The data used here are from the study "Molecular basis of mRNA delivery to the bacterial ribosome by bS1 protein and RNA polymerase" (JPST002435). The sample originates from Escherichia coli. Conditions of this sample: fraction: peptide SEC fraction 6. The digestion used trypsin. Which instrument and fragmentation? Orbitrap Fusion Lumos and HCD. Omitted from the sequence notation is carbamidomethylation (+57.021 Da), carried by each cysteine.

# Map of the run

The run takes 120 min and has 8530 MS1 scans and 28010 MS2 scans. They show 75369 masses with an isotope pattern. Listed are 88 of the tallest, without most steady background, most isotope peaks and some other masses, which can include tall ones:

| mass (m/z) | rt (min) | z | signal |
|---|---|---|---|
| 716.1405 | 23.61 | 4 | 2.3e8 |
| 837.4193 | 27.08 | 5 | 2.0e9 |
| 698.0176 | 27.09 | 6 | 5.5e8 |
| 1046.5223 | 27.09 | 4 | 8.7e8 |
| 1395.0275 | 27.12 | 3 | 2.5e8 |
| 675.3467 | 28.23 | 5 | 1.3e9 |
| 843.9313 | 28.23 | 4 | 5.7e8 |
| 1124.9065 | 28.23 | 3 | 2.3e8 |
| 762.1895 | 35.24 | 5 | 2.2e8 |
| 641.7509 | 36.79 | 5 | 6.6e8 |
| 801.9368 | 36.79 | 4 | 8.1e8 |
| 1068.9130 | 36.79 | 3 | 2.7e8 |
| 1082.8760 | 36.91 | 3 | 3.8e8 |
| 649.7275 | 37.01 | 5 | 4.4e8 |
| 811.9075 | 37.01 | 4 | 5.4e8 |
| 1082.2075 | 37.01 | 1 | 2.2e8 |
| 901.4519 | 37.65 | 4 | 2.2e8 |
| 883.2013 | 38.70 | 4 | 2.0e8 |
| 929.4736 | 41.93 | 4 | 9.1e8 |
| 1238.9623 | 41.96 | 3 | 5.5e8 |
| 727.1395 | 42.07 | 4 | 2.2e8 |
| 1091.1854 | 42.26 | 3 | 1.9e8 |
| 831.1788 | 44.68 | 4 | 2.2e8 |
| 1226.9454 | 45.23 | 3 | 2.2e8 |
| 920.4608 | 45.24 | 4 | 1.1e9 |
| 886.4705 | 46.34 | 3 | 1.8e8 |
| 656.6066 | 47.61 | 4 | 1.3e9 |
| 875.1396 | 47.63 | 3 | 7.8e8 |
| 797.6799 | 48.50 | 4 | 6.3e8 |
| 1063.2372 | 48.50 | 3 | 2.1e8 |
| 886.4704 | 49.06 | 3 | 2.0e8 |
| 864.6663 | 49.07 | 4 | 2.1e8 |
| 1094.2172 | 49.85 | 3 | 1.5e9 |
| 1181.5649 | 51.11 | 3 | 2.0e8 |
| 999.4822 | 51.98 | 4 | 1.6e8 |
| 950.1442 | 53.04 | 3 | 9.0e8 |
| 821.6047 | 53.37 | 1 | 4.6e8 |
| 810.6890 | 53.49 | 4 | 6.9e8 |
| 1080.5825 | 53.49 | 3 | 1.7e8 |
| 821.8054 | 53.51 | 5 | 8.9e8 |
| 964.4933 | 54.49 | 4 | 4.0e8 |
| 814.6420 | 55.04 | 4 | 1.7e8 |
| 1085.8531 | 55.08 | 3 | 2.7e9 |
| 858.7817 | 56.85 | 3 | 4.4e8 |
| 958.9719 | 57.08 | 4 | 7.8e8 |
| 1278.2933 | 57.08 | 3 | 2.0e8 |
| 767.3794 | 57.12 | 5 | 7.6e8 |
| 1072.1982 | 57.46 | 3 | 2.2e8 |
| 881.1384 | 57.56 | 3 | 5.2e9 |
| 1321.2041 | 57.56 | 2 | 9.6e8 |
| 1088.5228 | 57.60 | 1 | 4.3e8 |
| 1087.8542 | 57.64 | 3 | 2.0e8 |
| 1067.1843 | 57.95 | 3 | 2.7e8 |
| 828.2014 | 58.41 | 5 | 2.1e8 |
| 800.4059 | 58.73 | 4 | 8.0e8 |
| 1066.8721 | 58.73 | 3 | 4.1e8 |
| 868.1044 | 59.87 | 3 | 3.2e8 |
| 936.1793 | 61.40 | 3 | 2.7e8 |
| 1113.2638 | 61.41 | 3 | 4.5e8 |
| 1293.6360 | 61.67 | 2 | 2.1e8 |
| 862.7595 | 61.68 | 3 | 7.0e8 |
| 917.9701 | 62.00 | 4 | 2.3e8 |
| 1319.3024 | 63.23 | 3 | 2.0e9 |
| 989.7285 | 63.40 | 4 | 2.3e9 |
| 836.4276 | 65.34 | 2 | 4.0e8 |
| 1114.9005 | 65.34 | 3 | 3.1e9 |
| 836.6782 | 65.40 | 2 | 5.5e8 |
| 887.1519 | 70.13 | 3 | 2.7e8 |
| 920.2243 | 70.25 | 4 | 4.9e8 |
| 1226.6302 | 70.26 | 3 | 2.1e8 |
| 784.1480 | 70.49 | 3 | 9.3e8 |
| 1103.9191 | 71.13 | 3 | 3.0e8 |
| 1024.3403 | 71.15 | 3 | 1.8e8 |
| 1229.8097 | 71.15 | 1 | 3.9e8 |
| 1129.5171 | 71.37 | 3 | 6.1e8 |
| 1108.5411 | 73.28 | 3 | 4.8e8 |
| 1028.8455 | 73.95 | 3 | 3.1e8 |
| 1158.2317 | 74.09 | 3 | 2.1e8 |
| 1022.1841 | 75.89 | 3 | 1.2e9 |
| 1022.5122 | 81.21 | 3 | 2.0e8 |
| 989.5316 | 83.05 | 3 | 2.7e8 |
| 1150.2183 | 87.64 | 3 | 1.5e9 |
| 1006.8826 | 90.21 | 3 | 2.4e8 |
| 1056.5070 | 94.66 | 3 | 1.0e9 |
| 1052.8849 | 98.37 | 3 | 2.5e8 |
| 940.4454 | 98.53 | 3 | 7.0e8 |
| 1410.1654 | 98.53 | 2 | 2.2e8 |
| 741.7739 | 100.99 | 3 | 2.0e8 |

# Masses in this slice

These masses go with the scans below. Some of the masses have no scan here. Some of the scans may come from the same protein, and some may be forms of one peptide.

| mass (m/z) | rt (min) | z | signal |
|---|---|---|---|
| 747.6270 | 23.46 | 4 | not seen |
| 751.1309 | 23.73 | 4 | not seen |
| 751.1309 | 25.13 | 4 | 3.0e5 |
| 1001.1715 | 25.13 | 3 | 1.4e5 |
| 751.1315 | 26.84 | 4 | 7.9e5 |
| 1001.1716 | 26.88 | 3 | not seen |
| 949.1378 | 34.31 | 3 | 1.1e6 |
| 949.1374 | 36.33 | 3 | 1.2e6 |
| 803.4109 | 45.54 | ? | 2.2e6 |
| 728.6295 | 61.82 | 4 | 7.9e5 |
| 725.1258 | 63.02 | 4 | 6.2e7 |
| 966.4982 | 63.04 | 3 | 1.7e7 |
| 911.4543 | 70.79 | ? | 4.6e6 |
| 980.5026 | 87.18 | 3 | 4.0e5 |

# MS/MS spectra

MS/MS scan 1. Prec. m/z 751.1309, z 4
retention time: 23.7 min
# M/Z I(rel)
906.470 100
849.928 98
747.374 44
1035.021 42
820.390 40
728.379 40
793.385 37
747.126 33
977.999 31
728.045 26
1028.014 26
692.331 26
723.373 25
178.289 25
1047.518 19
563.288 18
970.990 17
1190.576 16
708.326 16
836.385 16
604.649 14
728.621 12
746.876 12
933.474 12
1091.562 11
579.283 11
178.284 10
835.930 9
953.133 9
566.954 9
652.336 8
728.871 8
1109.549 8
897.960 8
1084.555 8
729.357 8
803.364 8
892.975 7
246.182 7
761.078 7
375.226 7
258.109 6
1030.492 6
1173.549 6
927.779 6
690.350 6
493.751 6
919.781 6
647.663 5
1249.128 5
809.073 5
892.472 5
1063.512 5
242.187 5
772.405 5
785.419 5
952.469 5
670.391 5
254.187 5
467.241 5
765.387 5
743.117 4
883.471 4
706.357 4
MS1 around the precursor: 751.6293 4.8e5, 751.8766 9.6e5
Peptide call: RAVIESENSAERDQLLE[Methyl]NLQEGMEVK - probable
Interpreted peaks: 246.182 y2 +VK, 375.226 y3 +E, 563.288 y5 +GM, 692.331 y6 +E, 820.390 y7 +Q, 933.474 y8 +L, 467.241 y8^2, 1047.518 y9 +N, 1190.576 y10 +E[Methyl], 652.336 y11^2 +L, 785.419 b7, 493.751 b9^2 +NS, 729.357 b13^2, 793.385 b14^2 +Q, 849.928 b15^2 +L, 566.954 b15^3, 906.470 b16^2 +L, 604.649 b16^3, 977.999 b17^2 +E[Methyl], 1035.021 b18^2 +N, 690.350 b18^3, 1091.562 b19^2 +L, 728.045 b19^3, 952.469 b25^3, 803.364 y7-NH3, 1030.492 y9-NH3, 897.960 b16-NH3^2, 746.876 prec-NH3^4, 258.109 internal E[Methyl]N, 728.379 b19^3 13C, 747.126 prec-NH3^4 13C, 747.374 prec-NH3^4 13C2

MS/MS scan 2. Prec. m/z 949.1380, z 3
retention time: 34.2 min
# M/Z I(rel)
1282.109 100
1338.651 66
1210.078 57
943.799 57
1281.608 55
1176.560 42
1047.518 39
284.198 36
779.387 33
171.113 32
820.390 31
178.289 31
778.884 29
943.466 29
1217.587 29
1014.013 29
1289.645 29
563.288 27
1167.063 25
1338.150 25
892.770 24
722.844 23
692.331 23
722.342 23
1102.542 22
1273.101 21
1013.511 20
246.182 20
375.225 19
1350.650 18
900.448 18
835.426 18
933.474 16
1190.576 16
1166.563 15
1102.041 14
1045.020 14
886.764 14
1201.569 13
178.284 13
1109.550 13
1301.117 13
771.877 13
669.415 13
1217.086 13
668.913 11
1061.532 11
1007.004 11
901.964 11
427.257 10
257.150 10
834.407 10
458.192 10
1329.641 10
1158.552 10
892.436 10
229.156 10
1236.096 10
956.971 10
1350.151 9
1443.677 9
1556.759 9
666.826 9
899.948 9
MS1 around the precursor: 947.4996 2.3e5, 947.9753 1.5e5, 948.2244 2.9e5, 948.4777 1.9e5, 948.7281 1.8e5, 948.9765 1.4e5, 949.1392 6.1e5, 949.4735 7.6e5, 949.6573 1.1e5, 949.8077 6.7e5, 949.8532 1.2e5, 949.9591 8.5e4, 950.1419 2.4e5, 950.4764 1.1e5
Compared with scan 1, the neutral mass is about 156.10 Da lighter. The peaks in common include scan 1's y2, y3, y5, y6, y7, y8 and y9. Moved by the same mass, divided by the ion's charge: scan 1's b17^2 to 899.948 (b16^2 here), b18^2 to 956.971 (b17^2 here), b19^2 to 1013.511 (b18^2 here).
Peptide call: AVIE[Methyl]SENSAERDQLLENLQEGMEVK - probable
Interpreted peaks: 246.182 y2 +VK, 375.225 y3 +E, 563.288 y5 +GM, 692.331 y6 +E, 820.390 y7 +Q, 933.474 y8 +L, 1047.518 y9 +N, 1176.560 y10 +E, 1289.645 y11 +L, 1045.020 y18^2, 1102.041 y19^2 +N, 1166.563 y20^2 +E, 1210.078 y21^2 +S, 1281.608 y22^2 +E[Methyl], 1338.150 y23^2 +I, 892.436 y23^3, 171.113 b2 +AV, 284.198 b3 +I, 427.257 b4 +E[Methyl], 1443.677 b13, 722.342 b13^2, 1556.759 b14 +L, 778.884 b14^2, 835.426 b15^2 +L, 899.948 b16^2 +E, 956.971 b17^2 +N, 1013.511 b18^2 +L, 1236.096 b22^2, 1350.151 b24^2 +EV, 229.156 y2-NH3, 1158.552 y10-H2O, 1201.569 y21-NH3^2, 1273.101 y22-NH3^2, 1329.641 y23-NH3^2, 943.466 prec-NH3^3, 257.150 internal IE[Methyl], 722.844 b13^2 13C, 779.387 b14^2 13C, 892.770 y23^3 13C, 900.448 b16^2 13C, 943.799 prec-NH3^3 13C, 1014.013 b18^2 13C, 1102.542 y19^2 13C, 1167.063 y20^2 13C, 1282.109 y22^2 13C, 1338.651 y23^2 13C, 1350.650 b24^2 13C

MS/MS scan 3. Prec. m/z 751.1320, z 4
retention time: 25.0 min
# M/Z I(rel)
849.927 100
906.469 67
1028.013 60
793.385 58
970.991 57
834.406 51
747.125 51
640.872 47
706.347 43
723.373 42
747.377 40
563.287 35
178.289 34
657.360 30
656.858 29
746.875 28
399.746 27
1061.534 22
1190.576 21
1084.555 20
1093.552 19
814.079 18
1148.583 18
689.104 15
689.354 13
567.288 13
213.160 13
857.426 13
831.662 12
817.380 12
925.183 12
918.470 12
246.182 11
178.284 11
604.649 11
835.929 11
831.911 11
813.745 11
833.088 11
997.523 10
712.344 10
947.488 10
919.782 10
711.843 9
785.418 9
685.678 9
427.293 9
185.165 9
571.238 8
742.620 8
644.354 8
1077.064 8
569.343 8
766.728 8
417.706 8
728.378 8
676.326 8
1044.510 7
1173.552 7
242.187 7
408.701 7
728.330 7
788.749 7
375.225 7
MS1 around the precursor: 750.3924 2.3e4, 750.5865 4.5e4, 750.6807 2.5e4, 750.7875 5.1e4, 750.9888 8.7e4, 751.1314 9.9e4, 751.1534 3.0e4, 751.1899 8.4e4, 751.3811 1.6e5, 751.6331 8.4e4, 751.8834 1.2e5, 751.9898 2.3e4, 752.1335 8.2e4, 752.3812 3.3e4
Same precursor as scan 1. A modification may sit on another residue here, which would move the fragments between the two sites. The peaks in common include scan 1's b14^2, b15^2, b16^2, b16^3, y2, y3, y5 and y10.
Peptide call: RAVIESENSAERDQLLENLQE[Methyl]GMEVK - probable
Interpreted peaks: 246.182 y2 +VK, 375.225 y3 +E, 563.287 y5 +GM, 706.347 y6 +E[Methyl], 834.406 y7 +Q, 417.706 y7^2, 947.488 y8 +L, 1061.534 y9 +N, 1190.576 y10 +E, 569.343 b5, 785.418 b7 +SE, 793.385 b14^2, 849.927 b15^2 +L, 906.469 b16^2 +L, 604.649 b16^3, 970.991 b17^2 +E, 1028.013 b18^2 +N, 685.678 b18^3, 1084.555 b19^2 +L, 723.373 b19^3, 1148.583 b20^2 +Q, 813.745 b21^3 +E[Methyl], 817.380 y7-NH3, 408.701 y7-H2O^2, 1044.510 y9-NH3, 746.875 prec-NH3^4, 185.165 internal VI-CO, 213.160 internal VI, 747.125 prec-NH3^4 13C, 747.377 prec-NH3^4 13C2, 814.079 b21^3 13C

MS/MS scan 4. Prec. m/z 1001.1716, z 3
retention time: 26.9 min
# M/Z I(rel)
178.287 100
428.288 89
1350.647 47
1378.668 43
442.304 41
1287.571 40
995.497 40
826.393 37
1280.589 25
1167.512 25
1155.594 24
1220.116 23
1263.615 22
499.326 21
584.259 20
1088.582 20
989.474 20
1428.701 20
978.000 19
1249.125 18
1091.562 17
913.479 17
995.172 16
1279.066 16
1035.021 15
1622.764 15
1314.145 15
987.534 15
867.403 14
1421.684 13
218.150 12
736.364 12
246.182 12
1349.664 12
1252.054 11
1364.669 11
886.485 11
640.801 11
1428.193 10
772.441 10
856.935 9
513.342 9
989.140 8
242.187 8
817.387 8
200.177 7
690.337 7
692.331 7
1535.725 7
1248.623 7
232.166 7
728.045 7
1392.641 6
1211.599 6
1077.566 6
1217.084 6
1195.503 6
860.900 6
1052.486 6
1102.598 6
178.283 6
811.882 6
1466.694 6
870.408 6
Peptide call: RAVIESENSAE[Methyl]RDQLLENLQEGMEVK - outside chance or RAVIESE[Methyl]NSAERDQLLENLQEGMEVK - outside chance or RAVIESENSAER[Methyl]DQLLENLQEGMEVK - outside chance or RAVIESENSAERD[Methyl]QLLENLQEGMEVK - outside chance
Interpreted peaks for the first candidate: 246.182 y2 +VK, 692.331 y6, 1217.084 y21^2, 736.364 b13^2, 856.935 b15^2 +QL, 913.479 b16^2 +L, 978.000 b17^2 +E, 1035.021 b18^2 +N, 1091.562 b19^2 +L, 1155.594 b20^2 +Q, 1220.116 b21^2 +E, 1248.623 b22^2 +G, 1314.145 b23^2 +M, 1378.668 b24^2 +E, 1428.193 b25^2 +V, 1211.599 b21-NH3^2, 995.172 prec-H2O^3, 995.497 prec-NH3^3, 1249.125 b22^2 13C, 1428.701 b25^2 13C

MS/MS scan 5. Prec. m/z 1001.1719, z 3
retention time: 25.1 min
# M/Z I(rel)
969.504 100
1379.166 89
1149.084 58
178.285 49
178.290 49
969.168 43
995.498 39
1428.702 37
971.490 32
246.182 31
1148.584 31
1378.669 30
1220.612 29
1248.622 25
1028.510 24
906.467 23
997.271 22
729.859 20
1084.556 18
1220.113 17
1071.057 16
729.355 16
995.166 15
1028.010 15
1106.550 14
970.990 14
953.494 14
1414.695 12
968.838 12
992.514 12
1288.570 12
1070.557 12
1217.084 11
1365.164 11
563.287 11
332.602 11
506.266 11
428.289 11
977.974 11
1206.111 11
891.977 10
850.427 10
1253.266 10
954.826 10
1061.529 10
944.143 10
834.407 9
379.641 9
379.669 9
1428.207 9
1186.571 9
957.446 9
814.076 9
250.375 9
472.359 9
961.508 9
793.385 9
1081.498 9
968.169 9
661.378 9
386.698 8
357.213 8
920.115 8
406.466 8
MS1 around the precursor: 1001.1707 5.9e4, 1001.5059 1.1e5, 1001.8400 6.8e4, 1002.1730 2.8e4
Same neutral mass as scan 1, in a different charge state. A modification may sit on another residue here, which would move the fragments between the two sites. Recurring here: scan 1's b13^2, b14^2, b16^2, y2 and y5.
Peptide call: RAVIESENSAERDQLLENLQE[Methyl]GMEVK - probable
Interpreted peaks: 246.182 y2 +VK, 506.266 y4 +ME, 563.287 y5 +G, 834.407 y7 +QE[Methyl], 1061.529 y9 +NL, 1217.084 y21^2, 1186.571 b11, 729.355 b13^2 +RD, 793.385 b14^2 +Q, 906.467 b16^2 +LL, 970.990 b17^2 +E, 1028.010 b18^2 +N, 1084.556 b19^2 +L, 1148.584 b20^2 +Q, 1220.113 b21^2 +E[Methyl], 1248.622 b22^2 +G, 1378.669 b24^2 +ME, 1428.207 b25^2 +V, 357.213 y3-H2O, 1379.166 y24-NH3^2, 1414.695 y25-NH3^2, 995.166 prec-H2O^3, 995.498 prec-NH3^3, 729.859 b13^2 13C, 1028.510 b18^2 13C, 1149.084 b20^2 13C, 1220.612 b21^2 13C

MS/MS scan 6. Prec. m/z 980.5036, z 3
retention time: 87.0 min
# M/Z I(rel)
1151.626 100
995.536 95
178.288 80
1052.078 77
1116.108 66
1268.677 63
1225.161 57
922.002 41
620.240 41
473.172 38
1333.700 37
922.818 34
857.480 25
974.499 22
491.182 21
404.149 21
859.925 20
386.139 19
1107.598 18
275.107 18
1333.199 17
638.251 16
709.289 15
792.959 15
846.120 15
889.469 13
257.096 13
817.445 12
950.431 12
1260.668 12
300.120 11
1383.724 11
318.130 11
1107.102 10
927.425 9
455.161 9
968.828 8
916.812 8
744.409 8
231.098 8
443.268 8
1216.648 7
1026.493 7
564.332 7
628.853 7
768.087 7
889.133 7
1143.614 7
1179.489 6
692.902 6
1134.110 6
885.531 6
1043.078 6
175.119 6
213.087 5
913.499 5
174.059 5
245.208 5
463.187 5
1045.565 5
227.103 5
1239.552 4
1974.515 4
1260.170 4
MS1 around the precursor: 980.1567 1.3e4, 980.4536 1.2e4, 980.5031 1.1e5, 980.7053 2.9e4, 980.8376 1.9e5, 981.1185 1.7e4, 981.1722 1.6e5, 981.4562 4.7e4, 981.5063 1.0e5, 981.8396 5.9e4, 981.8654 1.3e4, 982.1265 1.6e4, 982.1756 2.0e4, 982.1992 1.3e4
Peptide call: [Acetyl]-MTESFAQLFEESLKEIETRPGSIVR - secure
Interpreted peaks: 175.119 y1 +R, 885.531 y8, 443.268 y8^2, 564.332 y10^2 +IE, 628.853 y11^2 +E, 692.902 y12^2 +K, 792.959 y14^2 +SL, 857.480 y15^2 +E, 922.002 y16^2 +E, 995.536 y17^2 +F, 1052.078 y18^2 +L, 1116.108 y19^2 +Q, 1151.626 y20^2 +A, 1225.161 y21^2 +F, 1268.677 y22^2 +S, 846.120 y22^3, 1333.199 y23^2 +E, 889.133 y23^3, 1383.724 y24^2 +T, 922.818 y24^3, 174.059 b1 +[Acetyl]-M, 275.107 b2 +T, 404.149 b3 +E, 491.182 b4 +S, 638.251 b5 +F, 709.289 b6 +A, 950.431 b8 +QL, 1043.078 y18-H2O^2, 1107.102 y19-H2O^2, 1107.598 y19-NH3^2, 1216.648 y21-NH3^2, 1260.170 y22-NH3^2, 257.096 b2-H2O, 386.139 b3-H2O, 473.172 b4-H2O, 620.240 b5-H2O, 463.187 a4, 974.499 prec-H2O^3, 213.087 internal TE-H2O, 231.098 internal TE, 300.120 internal TES-H2O, 318.130 internal TES, 889.469 y23^3 13C, 1260.668 y22-NH3^2 13C, 1333.700 y23^2 13C

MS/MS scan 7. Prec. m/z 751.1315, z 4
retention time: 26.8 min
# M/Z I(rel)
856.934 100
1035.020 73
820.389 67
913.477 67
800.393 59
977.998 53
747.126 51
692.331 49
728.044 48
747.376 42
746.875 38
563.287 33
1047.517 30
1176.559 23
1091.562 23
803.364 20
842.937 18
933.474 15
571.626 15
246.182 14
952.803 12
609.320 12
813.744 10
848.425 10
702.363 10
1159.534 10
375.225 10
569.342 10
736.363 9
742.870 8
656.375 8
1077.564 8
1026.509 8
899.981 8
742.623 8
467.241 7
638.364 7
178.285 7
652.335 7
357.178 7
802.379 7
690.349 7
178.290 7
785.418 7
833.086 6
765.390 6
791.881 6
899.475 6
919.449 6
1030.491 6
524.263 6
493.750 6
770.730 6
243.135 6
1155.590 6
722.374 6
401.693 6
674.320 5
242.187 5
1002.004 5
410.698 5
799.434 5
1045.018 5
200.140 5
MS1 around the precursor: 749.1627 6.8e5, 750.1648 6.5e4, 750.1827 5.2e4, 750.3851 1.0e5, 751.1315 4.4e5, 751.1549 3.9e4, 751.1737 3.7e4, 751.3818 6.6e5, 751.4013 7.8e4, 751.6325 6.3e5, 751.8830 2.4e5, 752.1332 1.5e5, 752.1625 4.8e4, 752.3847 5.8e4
Peptide call: RAVIESENSAE[Methyl]RDQLLENLQEGMEVK - outside chance or RAVIESENSAER[Methyl]DQLLENLQEGMEVK - outside chance or RAVIESE[Methyl]NSAERDQLLENLQEGMEVK - outside chance or RAVIESENSAERD[Methyl]QLLENLQEGMEVK - outside chance
Interpreted peaks for the first candidate: 246.182 y2 +VK, 375.225 y3 +E, 563.287 y5 +GM, 692.331 y6 +E, 820.389 y7 +Q, 410.698 y7^2, 933.474 y8 +L, 467.241 y8^2, 1047.517 y9 +N, 524.263 y9^2, 1176.559 y10 +E, 569.342 b5, 656.375 b6 +S, 785.418 b7 +E, 493.750 b9^2 +NS, 736.363 b13^2, 800.393 b14^2 +Q, 856.934 b15^2 +L, 571.626 b15^3, 913.477 b16^2 +L, 609.320 b16^3, 977.998 b17^2 +E, 652.335 b17^3, 1035.020 b18^2 +N, 690.349 b18^3, 1091.562 b19^2 +L, 728.044 b19^3, 1155.590 b20^2 +Q, 770.730 b20^3, 813.744 b21^3 +E, 919.449 b24^3 +GME, 674.320 y6-H2O, 802.379 y7-H2O, 803.364 y7-NH3, 401.693 y7-H2O^2, 1030.491 y9-NH3, 1159.534 y10-NH3, 638.364 b6-H2O, 791.881 b14-NH3^2, 848.425 b15-NH3^2, 1026.509 b18-NH3^2, 746.875 prec-NH3^4, 243.135 internal IE, 357.178 internal DQL, 747.126 prec-NH3^4 13C, 747.376 prec-NH3^4 13C2

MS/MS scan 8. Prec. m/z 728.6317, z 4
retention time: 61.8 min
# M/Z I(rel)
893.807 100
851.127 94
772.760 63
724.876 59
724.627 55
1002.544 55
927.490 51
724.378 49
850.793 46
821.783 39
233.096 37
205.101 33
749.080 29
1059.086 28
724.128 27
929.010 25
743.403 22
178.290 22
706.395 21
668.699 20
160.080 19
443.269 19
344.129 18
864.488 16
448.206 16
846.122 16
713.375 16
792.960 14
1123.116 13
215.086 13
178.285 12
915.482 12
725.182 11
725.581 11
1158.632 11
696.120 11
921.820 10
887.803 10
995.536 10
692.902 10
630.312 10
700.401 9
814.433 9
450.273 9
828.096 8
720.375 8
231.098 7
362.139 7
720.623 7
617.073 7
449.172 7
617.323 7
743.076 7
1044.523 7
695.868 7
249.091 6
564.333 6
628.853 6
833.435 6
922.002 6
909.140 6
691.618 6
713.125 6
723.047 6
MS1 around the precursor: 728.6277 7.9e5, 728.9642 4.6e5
Compared with scan 6, the neutral mass is about 27.99 Da lighter. The peaks in common include scan 6's y8^2, y10^2, y11^2, y12^2 and y14^2.
Peptide call: MTESFAQLFEE[Methyl]SLKEIETRPGSIVR - probable
Interpreted peaks: 443.269 y8^2, 564.333 y10^2 +IE, 628.853 y11^2 +E, 692.902 y12^2 +K, 792.960 y14^2 +SL, 864.488 y15^2 +E[Methyl], 929.010 y16^2 +E, 1002.544 y17^2 +F, 668.699 y17^3, 1059.086 y18^2 +L, 706.395 y18^3, 1123.116 y19^2 +Q, 749.080 y19^3, 1158.632 y20^2 +A, 772.760 y20^3, 821.783 y21^3 +F, 850.793 y22^3 +S, 893.807 y23^3 +E, 927.490 y24^3 +T, 695.868 y24^4, 233.096 b2 +MT, 362.139 b3 +E, 449.172 b4 +S, 215.086 b2-H2O, 344.129 b3-H2O, 205.101 a2, 724.128 prec-H2O^4, 724.378 prec-NH3^4, 231.098 internal TE, 696.120 y24^4 13C, 724.627 prec-NH3^4 13C, 724.876 prec-NH3^4 13C2, 851.127 y22^3 13C

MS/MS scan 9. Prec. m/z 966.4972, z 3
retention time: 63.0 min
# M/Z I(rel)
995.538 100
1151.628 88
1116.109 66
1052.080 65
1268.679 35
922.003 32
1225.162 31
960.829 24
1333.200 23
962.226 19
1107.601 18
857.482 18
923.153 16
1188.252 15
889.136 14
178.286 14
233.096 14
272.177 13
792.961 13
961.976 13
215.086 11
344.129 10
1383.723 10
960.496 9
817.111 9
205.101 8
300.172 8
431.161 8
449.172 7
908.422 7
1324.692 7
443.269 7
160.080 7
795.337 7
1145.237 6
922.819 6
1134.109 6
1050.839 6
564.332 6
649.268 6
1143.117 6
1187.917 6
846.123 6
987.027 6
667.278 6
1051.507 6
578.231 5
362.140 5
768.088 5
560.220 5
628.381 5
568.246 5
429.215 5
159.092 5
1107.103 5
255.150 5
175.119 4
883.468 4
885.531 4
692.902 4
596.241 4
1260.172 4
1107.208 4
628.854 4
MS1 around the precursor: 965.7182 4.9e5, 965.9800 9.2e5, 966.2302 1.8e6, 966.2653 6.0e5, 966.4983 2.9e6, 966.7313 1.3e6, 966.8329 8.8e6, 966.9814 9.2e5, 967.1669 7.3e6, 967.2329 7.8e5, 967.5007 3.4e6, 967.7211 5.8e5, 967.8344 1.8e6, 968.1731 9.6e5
Against scan 8, this peptide measures about 14.03 Da lighter. Recurring here: that scan's b2, b3, b4, y8^2, y10^2, y11^2, y12^2 and y14^2. Shifted by that mass, divided by the ion's charge: that scan's y15^2 to 857.482, y16^2 to 922.003, y17^2 to 995.538, y18^2 to 1052.080, y19^2 to 1116.109.
Peptide call: MTESFAQLFEESLKEIETRPGSIVR - secure
Interpreted peaks: 175.119 y1 +R, 628.381 y6, 885.531 y8 +TR, 443.269 y8^2, 564.332 y10^2 +IE, 628.854 y11^2 +E, 692.902 y12^2 +K, 792.961 y14^2 +SL, 857.482 y15^2 +E, 922.003 y16^2 +E, 995.538 y17^2 +F, 1052.080 y18^2 +L, 1116.109 y19^2 +Q, 1151.628 y20^2 +A, 1225.162 y21^2 +F, 1268.679 y22^2 +S, 846.123 y22^3, 1333.200 y23^2 +E, 889.136 y23^3, 1383.723 y24^2 +T, 922.819 y24^3, 233.096 b2 +MT, 362.140 b3 +E, 449.172 b4 +S, 596.241 b5 +F, 667.278 b6 +A, 795.337 b7 +Q, 908.422 b8 +L, 987.027 y17-NH3^2, 1107.103 y19-H2O^2, 1107.601 y19-NH3^2, 1143.117 y20-NH3^2, 1260.172 y22-NH3^2, 1324.692 y23-NH3^2, 215.086 b2-H2O, 344.129 b3-H2O, 431.161 b4-H2O, 578.231 b5-H2O, 649.268 b6-H2O, 205.101 a2, 568.246 a5, 960.496 prec-H2O^3, 960.829 prec-NH3^3, 923.153 y24^3 13C

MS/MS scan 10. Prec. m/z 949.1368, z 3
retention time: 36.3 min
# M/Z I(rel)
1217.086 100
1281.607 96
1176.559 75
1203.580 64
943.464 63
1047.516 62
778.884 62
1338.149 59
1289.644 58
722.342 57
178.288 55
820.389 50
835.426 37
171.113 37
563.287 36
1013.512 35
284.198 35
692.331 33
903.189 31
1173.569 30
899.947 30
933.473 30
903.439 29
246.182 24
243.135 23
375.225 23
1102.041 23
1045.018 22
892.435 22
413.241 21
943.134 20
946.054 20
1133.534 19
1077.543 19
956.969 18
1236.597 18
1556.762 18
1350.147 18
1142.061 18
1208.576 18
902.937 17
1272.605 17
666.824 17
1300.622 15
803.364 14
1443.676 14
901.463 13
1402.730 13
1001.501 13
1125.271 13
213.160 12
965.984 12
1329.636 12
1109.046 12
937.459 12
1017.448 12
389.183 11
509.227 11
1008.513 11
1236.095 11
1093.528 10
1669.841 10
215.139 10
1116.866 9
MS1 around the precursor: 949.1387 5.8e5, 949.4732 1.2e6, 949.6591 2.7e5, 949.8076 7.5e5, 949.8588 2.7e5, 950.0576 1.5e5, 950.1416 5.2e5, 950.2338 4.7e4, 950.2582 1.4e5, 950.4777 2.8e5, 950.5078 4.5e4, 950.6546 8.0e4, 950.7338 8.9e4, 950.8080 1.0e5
The same precursor as scan 2, but 2 min later. A modification may sit on another residue here, which would move the fragments between the two sites. Shared peaks include scan 2's y9, y10, y11, y18^2, y19^2, y22^2, y23^2 and y23^3.
Peptide call: AVIESE[Methyl]NSAERDQLLENLQEGMEVK - probable
Interpreted peaks: 246.182 y2 +VK, 375.225 y3 +E, 563.287 y5 +GM, 692.331 y6 +E, 820.389 y7 +Q, 933.473 y8 +L, 1047.516 y9 +N, 1176.559 y10 +E, 1289.644 y11 +L, 1402.730 y12 +L, 901.463 y15^2 +RDQ, 965.984 y16^2 +E, 1001.501 y17^2 +A, 1045.018 y18^2 +S, 1102.041 y19^2 +N, 1173.569 y20^2 +E[Methyl], 1217.086 y21^2 +S, 1281.607 y22^2 +E, 1338.149 y23^2 +I, 892.435 y23^3, 171.113 b2 +AV, 284.198 b3 +I, 413.241 b4 +E, 1443.676 b13, 722.342 b13^2, 1556.762 b14 +L, 778.884 b14^2, 1669.841 b15 +L, 835.426 b15^2, 899.947 b16^2 +E, 956.969 b17^2 +N, 1013.512 b18^2 +L, 1077.543 b19^2 +Q, 1142.061 b20^2 +E, 1236.095 b22^2 +GM, 1300.622 b23^2 +E, 1350.147 b24^2 +V, 803.364 y7-NH3, 1093.528 y19-NH3^2, 1208.576 y21-NH3^2, 1329.636 y23-NH3^2, 943.134 prec-H2O^3, 943.464 prec-NH3^3, 213.160 internal VI, 215.139 internal IE-CO, 243.135 internal IE, 1236.597 b22^2 13C

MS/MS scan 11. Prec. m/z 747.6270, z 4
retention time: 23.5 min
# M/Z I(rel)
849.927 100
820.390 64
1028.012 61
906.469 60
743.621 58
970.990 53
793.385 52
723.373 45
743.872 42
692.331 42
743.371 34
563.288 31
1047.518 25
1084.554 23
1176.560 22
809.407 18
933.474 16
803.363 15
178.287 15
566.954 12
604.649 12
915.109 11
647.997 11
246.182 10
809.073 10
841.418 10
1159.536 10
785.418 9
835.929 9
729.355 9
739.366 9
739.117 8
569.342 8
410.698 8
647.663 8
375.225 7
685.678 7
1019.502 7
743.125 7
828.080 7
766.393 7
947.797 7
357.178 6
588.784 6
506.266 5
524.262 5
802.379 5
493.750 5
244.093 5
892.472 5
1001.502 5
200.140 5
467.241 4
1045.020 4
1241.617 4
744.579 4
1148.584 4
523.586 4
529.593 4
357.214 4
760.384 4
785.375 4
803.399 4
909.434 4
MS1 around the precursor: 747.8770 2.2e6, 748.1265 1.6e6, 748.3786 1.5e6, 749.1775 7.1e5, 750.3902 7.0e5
Compared with scan 5, the neutral mass is about 14.01 Da lighter. Recurring here: scan 5's b16^2, b17^2, b18^2, b19^2, b20^2, y2, y4 and y5. Moved by the same mass, divided by the ion's charge: scan 5's b22^2 to 1241.617, y7 to 820.390, y9 to 1047.518.
Peptide call: RAVIESENSAERDQLLENLQEGMEVK - secure
Interpreted peaks: 246.182 y2 +VK, 375.225 y3 +E, 506.266 y4 +M, 563.288 y5 +G, 692.331 y6 +E, 820.390 y7 +Q, 410.698 y7^2, 933.474 y8 +L, 467.241 y8^2, 1047.518 y9 +N, 524.262 y9^2, 1176.560 y10 +E, 588.784 y10^2, 1001.502 y17^2, 1045.020 y18^2 +S, 569.342 b5, 785.418 b7 +SE, 493.750 b9^2 +NS, 729.355 b13^2, 793.385 b14^2 +Q, 849.927 b15^2 +L, 566.954 b15^3, 906.469 b16^2 +L, 604.649 b16^3, 970.990 b17^2 +E, 647.663 b17^3, 1028.012 b18^2 +N, 685.678 b18^3, 1084.554 b19^2 +L, 723.373 b19^3, 1148.584 b20^2 +Q, 809.073 b21^3 +E, 1241.617 b22^2 +G, 828.080 b22^3, 947.797 b25^3 +MEV, 357.214 y3-H2O, 802.379 y7-H2O, 803.363 y7-NH3, 1159.536 y10-NH3, 841.418 b15-NH3^2, 1019.502 b18-NH3^2, 743.125 prec-H2O^4, 743.371 prec-NH3^4, 244.093 internal EN, 357.178 internal DQL, 647.997 b17^3 13C, 743.621 prec-NH3^4 13C, 743.872 prec-NH3^4 13C2, 809.407 b21^3 13C

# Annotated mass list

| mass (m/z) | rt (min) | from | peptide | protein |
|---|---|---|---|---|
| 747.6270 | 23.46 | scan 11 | RAVIESENSAERDQLLENLQEGMEVK | rpsA |
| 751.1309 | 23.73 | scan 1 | RAVIESENSAERDQLLE[Methyl]NLQEGMEVK | rpsA |
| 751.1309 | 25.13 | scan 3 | RAVIESENSAERDQLLENLQE[Methyl]GMEVK | rpsA |
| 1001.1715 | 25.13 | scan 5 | RAVIESENSAERDQLLENLQE[Methyl]GMEVK | rpsA |
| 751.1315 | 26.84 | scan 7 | RAVIESENSAE[Methyl]RDQLLENLQEGMEVK (site uncertain) | rpsA |
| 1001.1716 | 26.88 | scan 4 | RAVIESENSAE[Methyl]RDQLLENLQEGMEVK (only a guess) | rpsA, if the peptide is right |
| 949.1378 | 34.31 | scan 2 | AVIE[Methyl]SENSAERDQLLENLQEGMEVK | rpsA |
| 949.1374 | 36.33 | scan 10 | AVIESE[Methyl]NSAERDQLLENLQEGMEVK | rpsA |
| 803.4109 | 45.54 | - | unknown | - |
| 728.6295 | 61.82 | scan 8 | MTESFAQLFEE[Methyl]SLKEIETRPGSIVR | rpsA |
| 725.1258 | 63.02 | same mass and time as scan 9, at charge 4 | MTESFAQLFEESLKEIETRPGSIVR | rpsA |
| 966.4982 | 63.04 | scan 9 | MTESFAQLFEESLKEIETRPGSIVR | rpsA |
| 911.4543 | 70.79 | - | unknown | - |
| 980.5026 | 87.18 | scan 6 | [Acetyl]-MTESFAQLFEESLKEIETRPGSIVR | rpsA |

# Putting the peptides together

- Scans 1, 2, 3, 5, 6, 7, 8, 9, 10 and 11: 3 peptides of Small ribosomal subunit protein bS1 (rpsA, P0AG69). These scans cover residues 1-25 and 171-196 of its 557 residues. Scan 4 may belong here too.